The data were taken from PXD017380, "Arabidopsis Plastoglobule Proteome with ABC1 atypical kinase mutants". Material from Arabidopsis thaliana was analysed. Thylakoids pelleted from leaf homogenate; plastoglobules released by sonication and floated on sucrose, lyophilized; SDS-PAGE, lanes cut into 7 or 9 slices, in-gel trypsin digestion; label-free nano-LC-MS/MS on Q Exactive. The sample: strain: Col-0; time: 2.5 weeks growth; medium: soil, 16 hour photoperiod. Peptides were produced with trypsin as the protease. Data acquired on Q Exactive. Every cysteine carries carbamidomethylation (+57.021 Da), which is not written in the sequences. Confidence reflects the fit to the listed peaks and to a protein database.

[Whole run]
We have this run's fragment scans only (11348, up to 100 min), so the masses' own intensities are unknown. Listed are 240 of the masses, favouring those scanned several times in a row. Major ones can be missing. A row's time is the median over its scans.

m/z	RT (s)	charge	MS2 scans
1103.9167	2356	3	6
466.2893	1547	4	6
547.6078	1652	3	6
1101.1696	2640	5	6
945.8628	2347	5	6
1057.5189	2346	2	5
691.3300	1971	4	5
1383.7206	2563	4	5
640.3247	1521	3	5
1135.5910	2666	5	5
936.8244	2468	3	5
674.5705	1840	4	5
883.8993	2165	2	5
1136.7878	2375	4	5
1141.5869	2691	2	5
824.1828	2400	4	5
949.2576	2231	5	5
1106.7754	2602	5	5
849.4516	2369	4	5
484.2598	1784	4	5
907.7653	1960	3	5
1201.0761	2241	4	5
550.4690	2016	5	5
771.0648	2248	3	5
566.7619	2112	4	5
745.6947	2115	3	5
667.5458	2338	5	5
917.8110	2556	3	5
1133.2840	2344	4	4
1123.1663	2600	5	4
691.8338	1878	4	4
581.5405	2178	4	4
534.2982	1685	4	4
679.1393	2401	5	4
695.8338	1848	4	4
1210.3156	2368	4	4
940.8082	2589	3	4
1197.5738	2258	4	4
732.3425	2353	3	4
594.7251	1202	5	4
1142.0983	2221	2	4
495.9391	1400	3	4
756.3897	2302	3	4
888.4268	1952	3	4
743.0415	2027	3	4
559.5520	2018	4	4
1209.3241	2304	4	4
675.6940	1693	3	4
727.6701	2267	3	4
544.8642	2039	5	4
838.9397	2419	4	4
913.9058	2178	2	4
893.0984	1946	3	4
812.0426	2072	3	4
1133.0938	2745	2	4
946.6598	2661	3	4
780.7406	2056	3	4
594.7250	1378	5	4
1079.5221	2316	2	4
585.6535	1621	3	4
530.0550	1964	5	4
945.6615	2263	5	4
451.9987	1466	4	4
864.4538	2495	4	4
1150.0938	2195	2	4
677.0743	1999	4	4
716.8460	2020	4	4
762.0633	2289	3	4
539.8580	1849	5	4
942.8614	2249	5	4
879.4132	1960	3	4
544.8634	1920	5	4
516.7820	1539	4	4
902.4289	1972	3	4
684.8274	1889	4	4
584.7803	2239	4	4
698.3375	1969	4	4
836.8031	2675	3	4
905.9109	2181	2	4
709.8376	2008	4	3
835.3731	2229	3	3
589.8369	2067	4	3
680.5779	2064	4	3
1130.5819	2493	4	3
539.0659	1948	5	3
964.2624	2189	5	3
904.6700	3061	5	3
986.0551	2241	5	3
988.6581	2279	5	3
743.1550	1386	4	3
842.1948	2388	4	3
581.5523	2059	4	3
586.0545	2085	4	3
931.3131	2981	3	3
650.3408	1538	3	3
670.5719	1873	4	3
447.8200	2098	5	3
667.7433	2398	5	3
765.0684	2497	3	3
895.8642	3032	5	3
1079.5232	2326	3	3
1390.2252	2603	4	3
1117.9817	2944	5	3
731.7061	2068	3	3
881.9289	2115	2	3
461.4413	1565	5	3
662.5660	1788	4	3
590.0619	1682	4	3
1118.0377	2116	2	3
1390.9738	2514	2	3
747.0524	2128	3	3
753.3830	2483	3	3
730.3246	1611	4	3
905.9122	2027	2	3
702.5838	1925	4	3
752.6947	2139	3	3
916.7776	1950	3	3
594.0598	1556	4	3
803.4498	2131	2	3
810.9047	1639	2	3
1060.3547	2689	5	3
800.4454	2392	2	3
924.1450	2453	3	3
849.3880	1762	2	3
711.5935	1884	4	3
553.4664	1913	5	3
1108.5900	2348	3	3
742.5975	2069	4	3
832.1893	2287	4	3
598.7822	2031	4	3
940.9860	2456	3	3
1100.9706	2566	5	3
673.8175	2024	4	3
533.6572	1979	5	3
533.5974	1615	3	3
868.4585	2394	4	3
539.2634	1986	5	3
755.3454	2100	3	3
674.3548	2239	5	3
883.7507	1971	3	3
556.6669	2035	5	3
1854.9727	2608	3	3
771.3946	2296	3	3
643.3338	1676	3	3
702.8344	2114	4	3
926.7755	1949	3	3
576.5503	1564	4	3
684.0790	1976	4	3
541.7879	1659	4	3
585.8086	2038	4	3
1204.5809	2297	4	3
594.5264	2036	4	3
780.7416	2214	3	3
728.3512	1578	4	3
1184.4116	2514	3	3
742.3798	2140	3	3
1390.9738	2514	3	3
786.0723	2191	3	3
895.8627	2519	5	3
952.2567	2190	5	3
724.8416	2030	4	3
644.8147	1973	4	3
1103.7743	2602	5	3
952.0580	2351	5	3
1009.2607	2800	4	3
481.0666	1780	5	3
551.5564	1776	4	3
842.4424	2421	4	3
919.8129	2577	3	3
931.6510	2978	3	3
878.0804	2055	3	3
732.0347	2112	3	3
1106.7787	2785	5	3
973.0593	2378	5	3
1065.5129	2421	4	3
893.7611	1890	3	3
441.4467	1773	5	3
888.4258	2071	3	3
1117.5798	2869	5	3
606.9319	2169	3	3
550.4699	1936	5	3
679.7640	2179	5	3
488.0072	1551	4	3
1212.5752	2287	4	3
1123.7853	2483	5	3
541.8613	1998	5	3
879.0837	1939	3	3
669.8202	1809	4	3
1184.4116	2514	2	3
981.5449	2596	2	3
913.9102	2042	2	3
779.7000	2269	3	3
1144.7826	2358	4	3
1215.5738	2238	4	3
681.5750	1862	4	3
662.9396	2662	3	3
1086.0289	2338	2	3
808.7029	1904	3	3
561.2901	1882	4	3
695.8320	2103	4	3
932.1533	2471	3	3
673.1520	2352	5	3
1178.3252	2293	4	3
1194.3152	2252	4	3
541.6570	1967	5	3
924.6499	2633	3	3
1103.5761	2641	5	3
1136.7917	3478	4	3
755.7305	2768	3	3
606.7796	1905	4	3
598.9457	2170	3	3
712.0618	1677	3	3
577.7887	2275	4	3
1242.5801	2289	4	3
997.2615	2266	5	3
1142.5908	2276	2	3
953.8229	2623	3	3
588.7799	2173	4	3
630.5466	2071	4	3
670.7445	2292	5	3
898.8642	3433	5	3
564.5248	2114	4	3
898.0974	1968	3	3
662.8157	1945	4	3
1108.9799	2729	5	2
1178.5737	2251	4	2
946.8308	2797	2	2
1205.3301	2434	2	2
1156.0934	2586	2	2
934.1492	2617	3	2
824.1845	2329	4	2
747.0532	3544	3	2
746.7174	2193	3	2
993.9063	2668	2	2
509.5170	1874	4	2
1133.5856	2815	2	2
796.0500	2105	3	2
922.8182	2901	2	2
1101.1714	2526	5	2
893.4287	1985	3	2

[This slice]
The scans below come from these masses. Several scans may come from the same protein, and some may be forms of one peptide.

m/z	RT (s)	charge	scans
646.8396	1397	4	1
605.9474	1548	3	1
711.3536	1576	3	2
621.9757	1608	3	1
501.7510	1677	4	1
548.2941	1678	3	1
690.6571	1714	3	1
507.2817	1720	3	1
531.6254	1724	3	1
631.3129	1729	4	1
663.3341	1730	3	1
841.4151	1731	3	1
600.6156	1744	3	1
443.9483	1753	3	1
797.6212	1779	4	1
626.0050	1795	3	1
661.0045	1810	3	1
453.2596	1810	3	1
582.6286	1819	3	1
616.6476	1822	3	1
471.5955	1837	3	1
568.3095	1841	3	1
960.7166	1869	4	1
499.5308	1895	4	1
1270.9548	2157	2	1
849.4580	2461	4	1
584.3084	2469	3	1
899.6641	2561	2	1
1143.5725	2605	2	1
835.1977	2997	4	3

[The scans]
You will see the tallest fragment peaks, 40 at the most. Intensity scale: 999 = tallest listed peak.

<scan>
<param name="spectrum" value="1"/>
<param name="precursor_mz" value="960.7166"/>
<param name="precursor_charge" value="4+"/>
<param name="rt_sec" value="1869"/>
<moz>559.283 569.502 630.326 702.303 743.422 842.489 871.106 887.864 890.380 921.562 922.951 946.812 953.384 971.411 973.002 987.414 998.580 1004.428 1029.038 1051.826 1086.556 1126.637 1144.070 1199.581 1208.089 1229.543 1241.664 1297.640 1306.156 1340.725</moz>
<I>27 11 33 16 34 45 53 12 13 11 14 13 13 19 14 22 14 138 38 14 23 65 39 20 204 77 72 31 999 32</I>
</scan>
Peptide: ASDAKNDSTNPQPVGADDITSDGDKVDQGVVLAQQQR, probability 0.90
Fragment matches:
  630.326 y5
  743.422 y6
  842.489 y7
  998.580 y9
  1126.637 y10
  1241.664 y11
  1340.725 y12
  1029.038 y19++
  1086.556 y20++
  1144.070 y21++
  1208.089 y23++
  1306.156 y25++
  871.106 y25+++
  702.303 b7
  890.380 b9
  1004.428 b10
  1229.543 b12
  1199.581 y23-NH3++
  1297.640 y25-NH3++
  987.414 b10-NH3

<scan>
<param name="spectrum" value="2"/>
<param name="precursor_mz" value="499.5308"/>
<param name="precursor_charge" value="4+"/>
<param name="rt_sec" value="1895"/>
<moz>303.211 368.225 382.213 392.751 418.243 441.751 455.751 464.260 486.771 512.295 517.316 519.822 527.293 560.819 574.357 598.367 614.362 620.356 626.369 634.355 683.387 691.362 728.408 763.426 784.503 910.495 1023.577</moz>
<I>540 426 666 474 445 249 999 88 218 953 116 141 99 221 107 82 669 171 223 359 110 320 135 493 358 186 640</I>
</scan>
Peptide: AGIREVHFLPFNPVDKR, probability 0.99
Fragment matches:
  303.211 y2
  418.243 y3
  517.316 y4
  614.362 y5
  728.408 y6
  486.771 y8++
  527.293 b5
  626.369 b6
  763.426 b7
  382.213 b7++
  910.495 b8
  455.751 b8++
  1023.577 b9
  512.295 b9++
  560.819 b10++
  634.355 b11++
  691.362 b12++
  598.367 a6

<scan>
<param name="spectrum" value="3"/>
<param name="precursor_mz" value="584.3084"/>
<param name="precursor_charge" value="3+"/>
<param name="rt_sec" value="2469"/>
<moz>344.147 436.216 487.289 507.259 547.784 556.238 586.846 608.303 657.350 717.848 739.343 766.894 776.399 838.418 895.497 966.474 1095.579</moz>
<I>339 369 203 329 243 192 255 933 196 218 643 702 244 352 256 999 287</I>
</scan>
Peptide: SIVDEIKQVMTASSSR, probability 0.90
Fragment matches:
  436.216 y4
  507.259 y5
  608.303 y6
  739.343 y7
  838.418 y8
  966.474 y9
  547.784 y10++
  657.350 b6
  717.848 y13-NH3++
  766.894 y14-H2O++
  895.497 b8-H2O
  344.147 internal VDE

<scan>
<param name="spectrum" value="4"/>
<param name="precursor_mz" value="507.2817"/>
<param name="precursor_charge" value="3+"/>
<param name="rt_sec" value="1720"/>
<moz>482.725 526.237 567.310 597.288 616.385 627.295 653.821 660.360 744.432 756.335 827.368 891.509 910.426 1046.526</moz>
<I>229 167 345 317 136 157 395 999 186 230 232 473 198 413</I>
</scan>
Peptide: TVSVNQFQVKDVR, probability 0.90
Fragment matches:
  616.385 y5
  891.509 y7
  567.310 y9++
  660.360 y11++

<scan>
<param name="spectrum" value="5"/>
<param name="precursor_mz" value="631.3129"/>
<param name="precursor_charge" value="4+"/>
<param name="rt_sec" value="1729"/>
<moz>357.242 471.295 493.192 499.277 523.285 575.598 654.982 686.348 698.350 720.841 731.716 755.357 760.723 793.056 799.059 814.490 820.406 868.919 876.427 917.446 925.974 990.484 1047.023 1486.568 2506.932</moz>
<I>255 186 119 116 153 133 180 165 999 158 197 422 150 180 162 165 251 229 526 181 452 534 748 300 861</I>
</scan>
Peptide: GADSVLEVNKADYDACNTKNPIK, probability 0.90
Fragment matches:
  471.295 y4
  814.490 y7
  523.285 y9++
  755.357 y13++
  876.427 y15++
  925.974 y16++
  990.484 y17++
  1047.023 y18++
  698.350 y18+++
  917.446 y16-NH3++

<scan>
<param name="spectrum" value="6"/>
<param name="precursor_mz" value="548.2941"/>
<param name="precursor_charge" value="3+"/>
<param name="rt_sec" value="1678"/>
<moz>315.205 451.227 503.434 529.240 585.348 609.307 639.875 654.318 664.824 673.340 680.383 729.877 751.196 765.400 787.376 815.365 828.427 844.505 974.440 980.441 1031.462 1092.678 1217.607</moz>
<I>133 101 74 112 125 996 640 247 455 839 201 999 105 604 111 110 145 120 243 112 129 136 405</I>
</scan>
Peptide: IALQGSGGDRELMAPK, probability 0.90
Fragment matches:
  315.205 y3
  1217.607 y12
  609.307 y12++
  673.340 y13++
  729.877 y14++
  765.400 y15++
  664.824 y13-NH3++

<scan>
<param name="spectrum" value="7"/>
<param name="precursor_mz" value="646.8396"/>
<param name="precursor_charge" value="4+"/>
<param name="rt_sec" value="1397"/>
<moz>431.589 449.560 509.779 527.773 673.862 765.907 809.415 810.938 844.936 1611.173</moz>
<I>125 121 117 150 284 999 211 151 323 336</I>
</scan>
Peptide: ARPKEDGAAASPSPSSRPASVVQYR, probability 0.60; or something unlisted, probability 0.40
Fragment matches:
  673.862 y12++
  765.907 y14++
  809.415 y15++
  844.936 y16++
  527.773 b11++

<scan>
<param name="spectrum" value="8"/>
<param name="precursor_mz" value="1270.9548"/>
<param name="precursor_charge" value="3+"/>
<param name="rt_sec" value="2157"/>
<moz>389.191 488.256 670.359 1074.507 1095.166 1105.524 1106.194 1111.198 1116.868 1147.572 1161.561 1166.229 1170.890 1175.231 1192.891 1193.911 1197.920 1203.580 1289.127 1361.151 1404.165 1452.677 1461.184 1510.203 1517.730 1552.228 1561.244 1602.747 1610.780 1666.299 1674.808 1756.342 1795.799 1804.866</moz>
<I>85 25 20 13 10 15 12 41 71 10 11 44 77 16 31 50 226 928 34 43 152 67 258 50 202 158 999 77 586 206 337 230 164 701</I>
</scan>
Peptide: none found

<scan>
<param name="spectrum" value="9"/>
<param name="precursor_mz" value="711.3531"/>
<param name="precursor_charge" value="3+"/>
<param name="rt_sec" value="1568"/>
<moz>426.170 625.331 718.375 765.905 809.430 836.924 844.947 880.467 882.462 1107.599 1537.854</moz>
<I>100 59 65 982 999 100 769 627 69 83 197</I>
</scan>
Peptide: EDGAAASPSPSSRPASVVQYR, probability 0.90
Fragment matches:
  765.905 y14++
  809.430 y15++
  844.947 y16++
  880.467 y17++
  426.170 b5-H2O

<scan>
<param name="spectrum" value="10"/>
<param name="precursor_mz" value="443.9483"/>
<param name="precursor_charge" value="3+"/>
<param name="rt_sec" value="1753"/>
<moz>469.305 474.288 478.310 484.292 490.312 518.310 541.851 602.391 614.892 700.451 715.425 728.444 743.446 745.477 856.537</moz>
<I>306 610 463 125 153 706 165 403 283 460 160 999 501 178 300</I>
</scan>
Peptide: TFRIPLKVVEK, probability 0.99
Fragment matches:
  474.288 y4
  602.391 y5
  614.892 y10++
  518.310 b4
  728.444 b6
  856.537 b7
  478.310 b8++
  469.305 b8-H2O++
  490.312 a4
  700.451 a6

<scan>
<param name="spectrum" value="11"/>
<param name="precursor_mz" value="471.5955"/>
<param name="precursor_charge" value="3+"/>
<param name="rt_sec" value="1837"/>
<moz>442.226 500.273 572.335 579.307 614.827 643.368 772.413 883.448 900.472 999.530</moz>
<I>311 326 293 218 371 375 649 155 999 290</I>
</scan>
Peptide: AIASAVQEAHFLR, probability 0.99
Fragment matches:
  572.335 y4
  643.368 y5
  772.413 y6
  900.472 y7
  999.530 y8
  500.273 y8++
  579.307 y10++
  614.827 y11++
  883.448 y7-NH3
  442.226 y7-NH3++

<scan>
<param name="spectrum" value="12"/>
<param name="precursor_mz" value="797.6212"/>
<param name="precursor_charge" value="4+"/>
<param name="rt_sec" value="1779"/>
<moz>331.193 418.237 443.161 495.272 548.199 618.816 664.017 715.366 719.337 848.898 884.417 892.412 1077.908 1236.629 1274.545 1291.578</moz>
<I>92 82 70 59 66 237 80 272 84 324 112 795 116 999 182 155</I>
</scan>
Peptide: DKSDGLVSGSDETISGSDNSPGGVELEHSPSK, probability 0.60; or something unlisted, probability 0.40
Fragment matches:
  418.237 y4
  1236.629 y12
  618.816 y12++
  848.898 y17++
  892.412 y18++
  715.366 b7
  1291.578 b13
  1274.545 b13-NH3

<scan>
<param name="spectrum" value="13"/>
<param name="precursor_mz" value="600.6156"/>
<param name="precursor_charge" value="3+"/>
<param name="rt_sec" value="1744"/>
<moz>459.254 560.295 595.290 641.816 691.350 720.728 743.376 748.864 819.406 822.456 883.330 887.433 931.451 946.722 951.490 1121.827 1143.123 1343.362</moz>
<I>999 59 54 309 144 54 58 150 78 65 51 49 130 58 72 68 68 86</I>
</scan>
Peptide: SSEDVYSDPGSTMLRR, probability 0.90
Fragment matches:
  459.254 y8++
  641.816 y11++
  691.350 y12++
  748.864 y13++
  883.330 b8

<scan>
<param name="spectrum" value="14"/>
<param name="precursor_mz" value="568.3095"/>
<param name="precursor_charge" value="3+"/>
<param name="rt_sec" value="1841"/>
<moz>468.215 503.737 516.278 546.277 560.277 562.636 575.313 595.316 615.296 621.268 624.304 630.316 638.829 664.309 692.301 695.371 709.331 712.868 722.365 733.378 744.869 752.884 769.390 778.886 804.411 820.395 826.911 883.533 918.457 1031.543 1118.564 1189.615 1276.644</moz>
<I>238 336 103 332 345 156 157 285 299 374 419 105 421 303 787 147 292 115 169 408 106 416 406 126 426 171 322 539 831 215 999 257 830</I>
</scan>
Peptide: DRDFSAKDALQPVLK, probability 0.99
Fragment matches:
  883.533 y8
  621.268 b5
  692.301 b6
  820.395 b7
  468.215 b8++
  503.737 b9++
  560.277 b10++
  624.304 b11++
  722.365 b13++
  615.296 b11-H2O++
  664.309 b12-NH3++
  562.636 parent-NH3+++

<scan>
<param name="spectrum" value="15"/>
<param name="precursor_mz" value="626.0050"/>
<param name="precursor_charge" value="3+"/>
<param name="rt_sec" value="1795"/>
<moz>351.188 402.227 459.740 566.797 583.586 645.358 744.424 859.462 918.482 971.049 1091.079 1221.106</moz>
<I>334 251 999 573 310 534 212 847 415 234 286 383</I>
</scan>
Peptide: GRHPLLEDVDVTVNPSK, probability 0.90
Fragment matches:
  645.358 y6
  744.424 y7
  859.462 y8
  351.188 b3
  402.227 b7++
  918.482 b8
  459.740 b8++
  566.797 b10++

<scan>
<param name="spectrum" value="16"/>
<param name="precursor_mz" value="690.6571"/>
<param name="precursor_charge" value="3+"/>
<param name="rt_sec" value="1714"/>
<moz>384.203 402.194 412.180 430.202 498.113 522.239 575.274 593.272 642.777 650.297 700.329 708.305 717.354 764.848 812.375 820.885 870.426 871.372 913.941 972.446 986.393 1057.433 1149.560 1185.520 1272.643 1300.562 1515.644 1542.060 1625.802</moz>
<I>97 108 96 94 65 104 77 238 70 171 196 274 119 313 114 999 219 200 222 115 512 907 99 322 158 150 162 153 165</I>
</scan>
Peptide: GADSVLEVNKADYDACNTK, probability 0.99
Fragment matches:
  522.239 y4
  593.272 y5
  708.305 y6
  871.372 y7
  986.393 y8
  1057.433 y9
  1185.520 y10
  650.297 y11++
  820.885 y14++
  870.426 y15++
  913.941 y16++
  430.202 b5
  575.274 y5-H2O
  812.375 y14-NH3++
  412.180 b5-H2O

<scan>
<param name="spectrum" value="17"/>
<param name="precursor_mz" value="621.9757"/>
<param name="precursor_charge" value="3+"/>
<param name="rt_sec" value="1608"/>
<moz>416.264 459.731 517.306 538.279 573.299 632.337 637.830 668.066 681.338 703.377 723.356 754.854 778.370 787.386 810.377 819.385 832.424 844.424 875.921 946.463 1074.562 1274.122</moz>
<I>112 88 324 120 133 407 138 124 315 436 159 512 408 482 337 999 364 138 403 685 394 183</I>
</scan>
Peptide: LLEM[+15.9949]SEAKNEADTLQR, probability 0.99
Fragment matches:
  416.264 y3
  517.306 y4
  632.337 y5
  703.377 y6
  832.424 y7
  946.463 y8
  1074.562 y9
  573.299 y10++
  637.830 y11++
  681.338 y12++
  754.854 y13++
  819.385 y14++
  875.921 y15++
  459.731 b8++
  810.377 y14-H2O++

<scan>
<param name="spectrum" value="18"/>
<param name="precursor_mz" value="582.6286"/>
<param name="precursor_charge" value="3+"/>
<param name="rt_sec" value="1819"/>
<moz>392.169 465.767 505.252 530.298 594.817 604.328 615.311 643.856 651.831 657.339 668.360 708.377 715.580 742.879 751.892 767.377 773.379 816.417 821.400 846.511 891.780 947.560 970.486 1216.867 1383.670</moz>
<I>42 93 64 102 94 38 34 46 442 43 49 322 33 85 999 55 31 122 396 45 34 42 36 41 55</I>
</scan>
Peptide: NESINEEGRLVLGCR, probability 0.99
Fragment matches:
  392.169 y3
  505.252 y4
  604.328 y5
  465.767 y8++
  530.298 y9++
  594.817 y10++
  651.831 y11++
  708.377 y12++
  751.892 y13++
  816.417 y14++
  742.879 y13-H2O++

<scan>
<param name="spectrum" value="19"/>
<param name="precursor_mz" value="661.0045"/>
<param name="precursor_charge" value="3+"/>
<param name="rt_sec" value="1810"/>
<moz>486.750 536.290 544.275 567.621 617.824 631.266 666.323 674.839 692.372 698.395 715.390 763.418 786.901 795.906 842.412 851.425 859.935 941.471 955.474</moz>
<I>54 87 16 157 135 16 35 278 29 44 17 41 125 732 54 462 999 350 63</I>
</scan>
Peptide: VYQELNYVQEAQNARR, probability 0.99
Fragment matches:
  715.390 y6
  486.750 y8++
  536.290 y9++
  617.824 y10++
  674.839 y11++
  795.906 y13++
  859.935 y14++
  941.471 y15++
  955.474 y8-NH3
  666.323 y11-NH3++
  786.901 y13-H2O++
  851.425 y14-NH3++

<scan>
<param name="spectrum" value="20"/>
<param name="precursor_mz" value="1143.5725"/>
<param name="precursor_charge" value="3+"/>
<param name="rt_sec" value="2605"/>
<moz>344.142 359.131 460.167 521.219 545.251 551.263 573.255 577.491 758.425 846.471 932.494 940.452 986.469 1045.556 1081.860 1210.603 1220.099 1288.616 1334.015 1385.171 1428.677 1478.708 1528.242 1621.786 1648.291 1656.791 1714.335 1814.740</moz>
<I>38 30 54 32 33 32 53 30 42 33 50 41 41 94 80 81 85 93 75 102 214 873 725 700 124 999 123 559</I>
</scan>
Peptide: no peptide assigned

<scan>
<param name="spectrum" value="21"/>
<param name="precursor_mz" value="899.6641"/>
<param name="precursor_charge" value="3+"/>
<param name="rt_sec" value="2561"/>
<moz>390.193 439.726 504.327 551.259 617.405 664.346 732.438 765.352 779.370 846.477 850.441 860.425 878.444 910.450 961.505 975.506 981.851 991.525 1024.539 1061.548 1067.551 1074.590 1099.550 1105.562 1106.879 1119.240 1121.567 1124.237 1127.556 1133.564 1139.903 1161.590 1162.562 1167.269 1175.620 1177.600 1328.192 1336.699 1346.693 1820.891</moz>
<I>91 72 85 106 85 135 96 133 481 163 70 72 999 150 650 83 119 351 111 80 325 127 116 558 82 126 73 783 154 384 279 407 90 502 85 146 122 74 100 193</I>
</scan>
Peptide: no confident match

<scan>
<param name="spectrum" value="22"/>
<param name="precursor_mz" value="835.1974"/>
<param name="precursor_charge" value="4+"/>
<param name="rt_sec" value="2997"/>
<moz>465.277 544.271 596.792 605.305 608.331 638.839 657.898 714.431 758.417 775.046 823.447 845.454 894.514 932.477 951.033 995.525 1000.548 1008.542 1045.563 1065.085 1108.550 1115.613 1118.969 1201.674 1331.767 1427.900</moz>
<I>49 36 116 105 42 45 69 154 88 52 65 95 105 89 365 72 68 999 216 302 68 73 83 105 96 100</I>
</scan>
Peptide: not identified

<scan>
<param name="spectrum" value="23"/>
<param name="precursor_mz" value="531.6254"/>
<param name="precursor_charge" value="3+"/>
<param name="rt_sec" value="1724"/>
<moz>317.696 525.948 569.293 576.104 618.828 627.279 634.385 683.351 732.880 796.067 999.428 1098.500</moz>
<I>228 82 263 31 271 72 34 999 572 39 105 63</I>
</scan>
Peptide: KVEVWTTDGRFVR, probability 0.90
Fragment matches:
  634.385 y5
  317.696 y5++
  569.293 y9++
  618.828 y10++
  683.351 y11++
  732.880 y12++
  525.948 parent-NH3+++

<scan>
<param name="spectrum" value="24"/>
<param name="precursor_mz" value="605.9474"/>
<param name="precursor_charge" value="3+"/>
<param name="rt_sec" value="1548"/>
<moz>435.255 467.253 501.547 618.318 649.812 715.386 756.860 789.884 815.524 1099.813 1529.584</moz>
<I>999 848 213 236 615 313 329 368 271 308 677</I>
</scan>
Relative to scan 13, the neutral mass is about 16.00 Da heavier. Shifted by that mass, divided by the ion's charge: that scan's y8++ to 467.253, y11++ to 649.812, y13++ to 756.860.
Peptide: SSEDVYSDPGSTM[+15.9949]LRR, probability 0.60; or something unlisted, probability 0.40
Fragment matches:
  467.253 y8++
  649.812 y11++
  756.860 y13++

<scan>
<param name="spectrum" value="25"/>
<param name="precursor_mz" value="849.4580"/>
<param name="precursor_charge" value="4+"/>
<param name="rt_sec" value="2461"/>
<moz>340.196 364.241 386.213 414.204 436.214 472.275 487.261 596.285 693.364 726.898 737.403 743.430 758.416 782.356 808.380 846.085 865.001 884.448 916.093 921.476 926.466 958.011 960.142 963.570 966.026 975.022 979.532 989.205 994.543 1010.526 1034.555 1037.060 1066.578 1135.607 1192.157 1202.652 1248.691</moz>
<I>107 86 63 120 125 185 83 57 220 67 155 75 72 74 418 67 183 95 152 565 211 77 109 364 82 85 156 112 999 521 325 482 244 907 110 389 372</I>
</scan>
Peptide: LDGQPELFIHIIPDKTNNTLTIIDSGIGMTK, probability 0.90
Fragment matches:
  436.214 y4
  693.364 y7
  808.380 y8
  921.476 y9
  1034.555 y10
  1135.607 y11
  1248.691 y12
  1066.578 y20++
  994.543 y27+++
  414.204 b4
  737.403 b13++
  958.011 b17-NH3++

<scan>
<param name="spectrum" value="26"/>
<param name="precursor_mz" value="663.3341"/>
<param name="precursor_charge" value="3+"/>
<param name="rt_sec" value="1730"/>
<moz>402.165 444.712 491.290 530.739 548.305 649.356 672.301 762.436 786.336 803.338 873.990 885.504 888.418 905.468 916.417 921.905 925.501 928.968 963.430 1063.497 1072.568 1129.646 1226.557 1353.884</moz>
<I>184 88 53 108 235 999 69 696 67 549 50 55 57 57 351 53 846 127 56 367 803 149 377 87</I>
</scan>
Peptide: MKEGQNDIFYITGESKK, probability 0.99
Fragment matches:
  491.290 y4
  548.305 y5
  649.356 y6
  762.436 y7
  925.501 y8
  1072.568 y9
  928.968 y16++
  803.338 b7
  402.165 b7++
  916.417 b8
  1063.497 b9
  1226.557 b10

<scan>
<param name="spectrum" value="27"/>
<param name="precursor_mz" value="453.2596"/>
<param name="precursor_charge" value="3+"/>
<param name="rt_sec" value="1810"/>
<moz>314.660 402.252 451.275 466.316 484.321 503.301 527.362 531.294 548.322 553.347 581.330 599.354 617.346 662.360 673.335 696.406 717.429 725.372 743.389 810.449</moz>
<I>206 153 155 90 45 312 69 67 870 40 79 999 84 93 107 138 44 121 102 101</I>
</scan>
Peptide: RLLTDPNPYLR, probability 0.99
Fragment matches:
  451.275 y3
  548.322 y4
  662.360 y5
  484.321 b4
  599.354 b5
  696.406 b6
  810.449 b7
  531.294 y4-NH3
  466.316 b4-H2O

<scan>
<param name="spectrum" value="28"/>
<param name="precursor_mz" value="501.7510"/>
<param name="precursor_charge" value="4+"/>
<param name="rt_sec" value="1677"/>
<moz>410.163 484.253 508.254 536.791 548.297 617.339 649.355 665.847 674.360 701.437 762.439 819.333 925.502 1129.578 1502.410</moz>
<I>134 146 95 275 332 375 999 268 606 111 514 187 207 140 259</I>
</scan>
Relative to scan 26, this peptide measures about 15.99 Da heavier. The peaks in common include that scan's y5, y6, y7 and y8. Shifted by that mass, divided by the ion's charge: that scan's b7 to 819.333, b7++ to 410.163.
Peptide: M[+15.9949]KEGQNDIFYITGESKK, probability 0.90
Fragment matches:
  548.297 y5
  649.355 y6
  762.439 y7
  925.502 y8
  536.791 y9++
  819.333 b7
  410.163 b7++

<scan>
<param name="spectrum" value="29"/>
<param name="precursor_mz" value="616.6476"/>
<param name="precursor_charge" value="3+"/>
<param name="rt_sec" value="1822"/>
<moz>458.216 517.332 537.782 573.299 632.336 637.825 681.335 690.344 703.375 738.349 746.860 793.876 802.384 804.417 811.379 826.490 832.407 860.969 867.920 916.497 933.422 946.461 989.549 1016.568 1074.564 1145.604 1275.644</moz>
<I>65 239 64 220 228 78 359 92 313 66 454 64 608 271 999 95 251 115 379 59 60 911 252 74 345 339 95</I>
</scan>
Compared with scan 17, this peptide measures about 15.98 Da lighter. Shared peaks include that scan's y5, y6, y7, y8, y9, y10++, y11++ and y12++. Moved by the same mass, divided by the ion's charge: scan 17's y13++ to 746.860, y14++ to 811.379, y15++ to 867.920.
Peptide: LLEMSEAKNEADTLQR, probability 0.99
Fragment matches:
  632.336 y5
  703.375 y6
  832.407 y7
  946.461 y8
  1074.564 y9
  537.782 y9++
  1145.604 y10
  573.299 y10++
  637.825 y11++
  681.335 y12++
  746.860 y13++
  811.379 y14++
  867.920 y15++
  738.349 y13-NH3++
  802.384 y14-H2O++

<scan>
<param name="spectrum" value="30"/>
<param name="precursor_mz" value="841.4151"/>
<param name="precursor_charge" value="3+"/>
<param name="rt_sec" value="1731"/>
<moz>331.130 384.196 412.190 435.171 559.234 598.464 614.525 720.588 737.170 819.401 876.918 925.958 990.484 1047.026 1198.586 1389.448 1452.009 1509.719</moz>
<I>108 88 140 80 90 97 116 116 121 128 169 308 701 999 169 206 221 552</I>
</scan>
The same neutral mass as scan 5, at another charge and at about the same time. Shared peaks include that scan's y16++, y17++ and y18++.
Peptide: GADSVLEVNKADYDACNTKNPIK, probability 0.90
Fragment matches:
  1509.719 y13
  819.401 y14++
  925.958 y16++
  990.484 y17++
  1047.026 y18++
  331.130 b4
  412.190 b5-H2O

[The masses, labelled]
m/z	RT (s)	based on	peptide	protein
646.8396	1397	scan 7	ARPKEDGAAASPSPSSRPASVVQYR (uncertain)	ABC1K3, if the peptide is right
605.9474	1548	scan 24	SSEDVYSDPGSTM[+15.9949]LRR (uncertain)	GEP, if the peptide is right
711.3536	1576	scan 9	EDGAAASPSPSSRPASVVQYR	ABC1K3
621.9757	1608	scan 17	LLEM[+15.9949]SEAKNEADTLQR	OVA2
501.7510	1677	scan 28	M[+15.9949]KEGQNDIFYITGESKK	HSP90-2 (or a close relative)
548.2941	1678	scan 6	IALQGSGGDRELMAPK	NUP62
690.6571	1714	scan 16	GADSVLEVNKADYDACNTK	ENODL2
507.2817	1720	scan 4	TVSVNQFQVKDVR	HSP70-17
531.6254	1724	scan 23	KVEVWTTDGRFVR	GEP
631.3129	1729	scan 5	GADSVLEVNKADYDACNTKNPIK	ENODL2
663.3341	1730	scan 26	MKEGQNDIFYITGESKK	HSP90-2 (or a close relative)
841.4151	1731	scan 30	GADSVLEVNKADYDACNTKNPIK	ENODL2
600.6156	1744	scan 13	SSEDVYSDPGSTMLRR	GEP
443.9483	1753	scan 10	TFRIPLKVVEK	HSP70-17
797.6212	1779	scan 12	DKSDGLVSGSDETISGSDNSPGGVELEHSPSK (uncertain)	Alpha/beta-Hydrolases superfamily protein (A0A1P8B118), if the peptide is right
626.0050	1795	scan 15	GRHPLLEDVDVTVNPSK	Alpha/beta-Hydrolases superfamily protein (A0A1P8B118)
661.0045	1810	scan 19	VYQELNYVQEAQNARR	ABC1K3
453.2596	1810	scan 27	RLLTDPNPYLR	ABC1K3
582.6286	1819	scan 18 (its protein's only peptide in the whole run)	NESINEEGRLVLGCR	TL17 (rests on one peptide)
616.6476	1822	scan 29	LLEMSEAKNEADTLQR	OVA2
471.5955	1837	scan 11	AIASAVQEAHFLR	Alpha/beta-Hydrolases superfamily protein (A0A1P8B118)
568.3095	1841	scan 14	DRDFSAKDALQPVLK	ABC1K3
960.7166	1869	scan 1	ASDAKNDSTNPQPVGADDITSDGDKVDQGVVLAQQQR	Alpha/beta-Hydrolases superfamily protein (A0A1P8B118)
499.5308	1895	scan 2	AGIREVHFLPFNPVDKR	AHA1 (or a close relative)
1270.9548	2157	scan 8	unassigned	-
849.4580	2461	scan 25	LDGQPELFIHIIPDKTNNTLTIIDSGIGMTK	HSP90-2 (or a close relative)
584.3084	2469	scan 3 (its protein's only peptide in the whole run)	SIVDEIKQVMTASSSR	Emb2734 (A0A178UQ41) (rests on one peptide)
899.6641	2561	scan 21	unassigned	-
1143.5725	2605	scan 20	unassigned	-
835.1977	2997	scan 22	unassigned	-

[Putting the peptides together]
- Scans 1, 11 and 15: 3 peptides of Alpha/beta-Hydrolases superfamily protein (At2g03140, A0A1P8B118). These scans cover residues 464-480, 822-858 and 1293-1305 of its 1888 residues. Scan 12 may belong here too.
- Scans 4 and 10: 2 peptides of Heat shock 70 kDa protein 17 (HSP70-17, F4JMJ1). These scans cover residues 247-259 and 616-626 of its 867 residues.
- Scans 5, 16 and 30: 2 peptides of Early nodulin-like protein 2 (ENODL2, Q9T076). These scans cover residues 69-91 of its 349 residues.
- Scans 9, 14, 19 and 27: 4 peptides of Protein ACTIVITY OF BC1 COMPLEX KINASE 3, chloroplastic (ABC1K3, Q9MA15). These scans cover residues 52-72, 291-306, 523-533 and 561-575 of its 711 residues. Scan 7 may belong here too.
- Scans 13 and 23: 2 peptides of Probable glutamyl endopeptidase, chloroplastic (GEP, Q8VZF3). These scans cover residues 381-393 and 515-530 of its 960 residues. Scan 24 may belong here too.
- Scans 25, 26 and 28: 2 peptides of Heat shock protein 90-2 (HSP90-2, P55737). These scans cover residues 57-87 and 455-471 of its 699 residues. Each could also come from a close relative.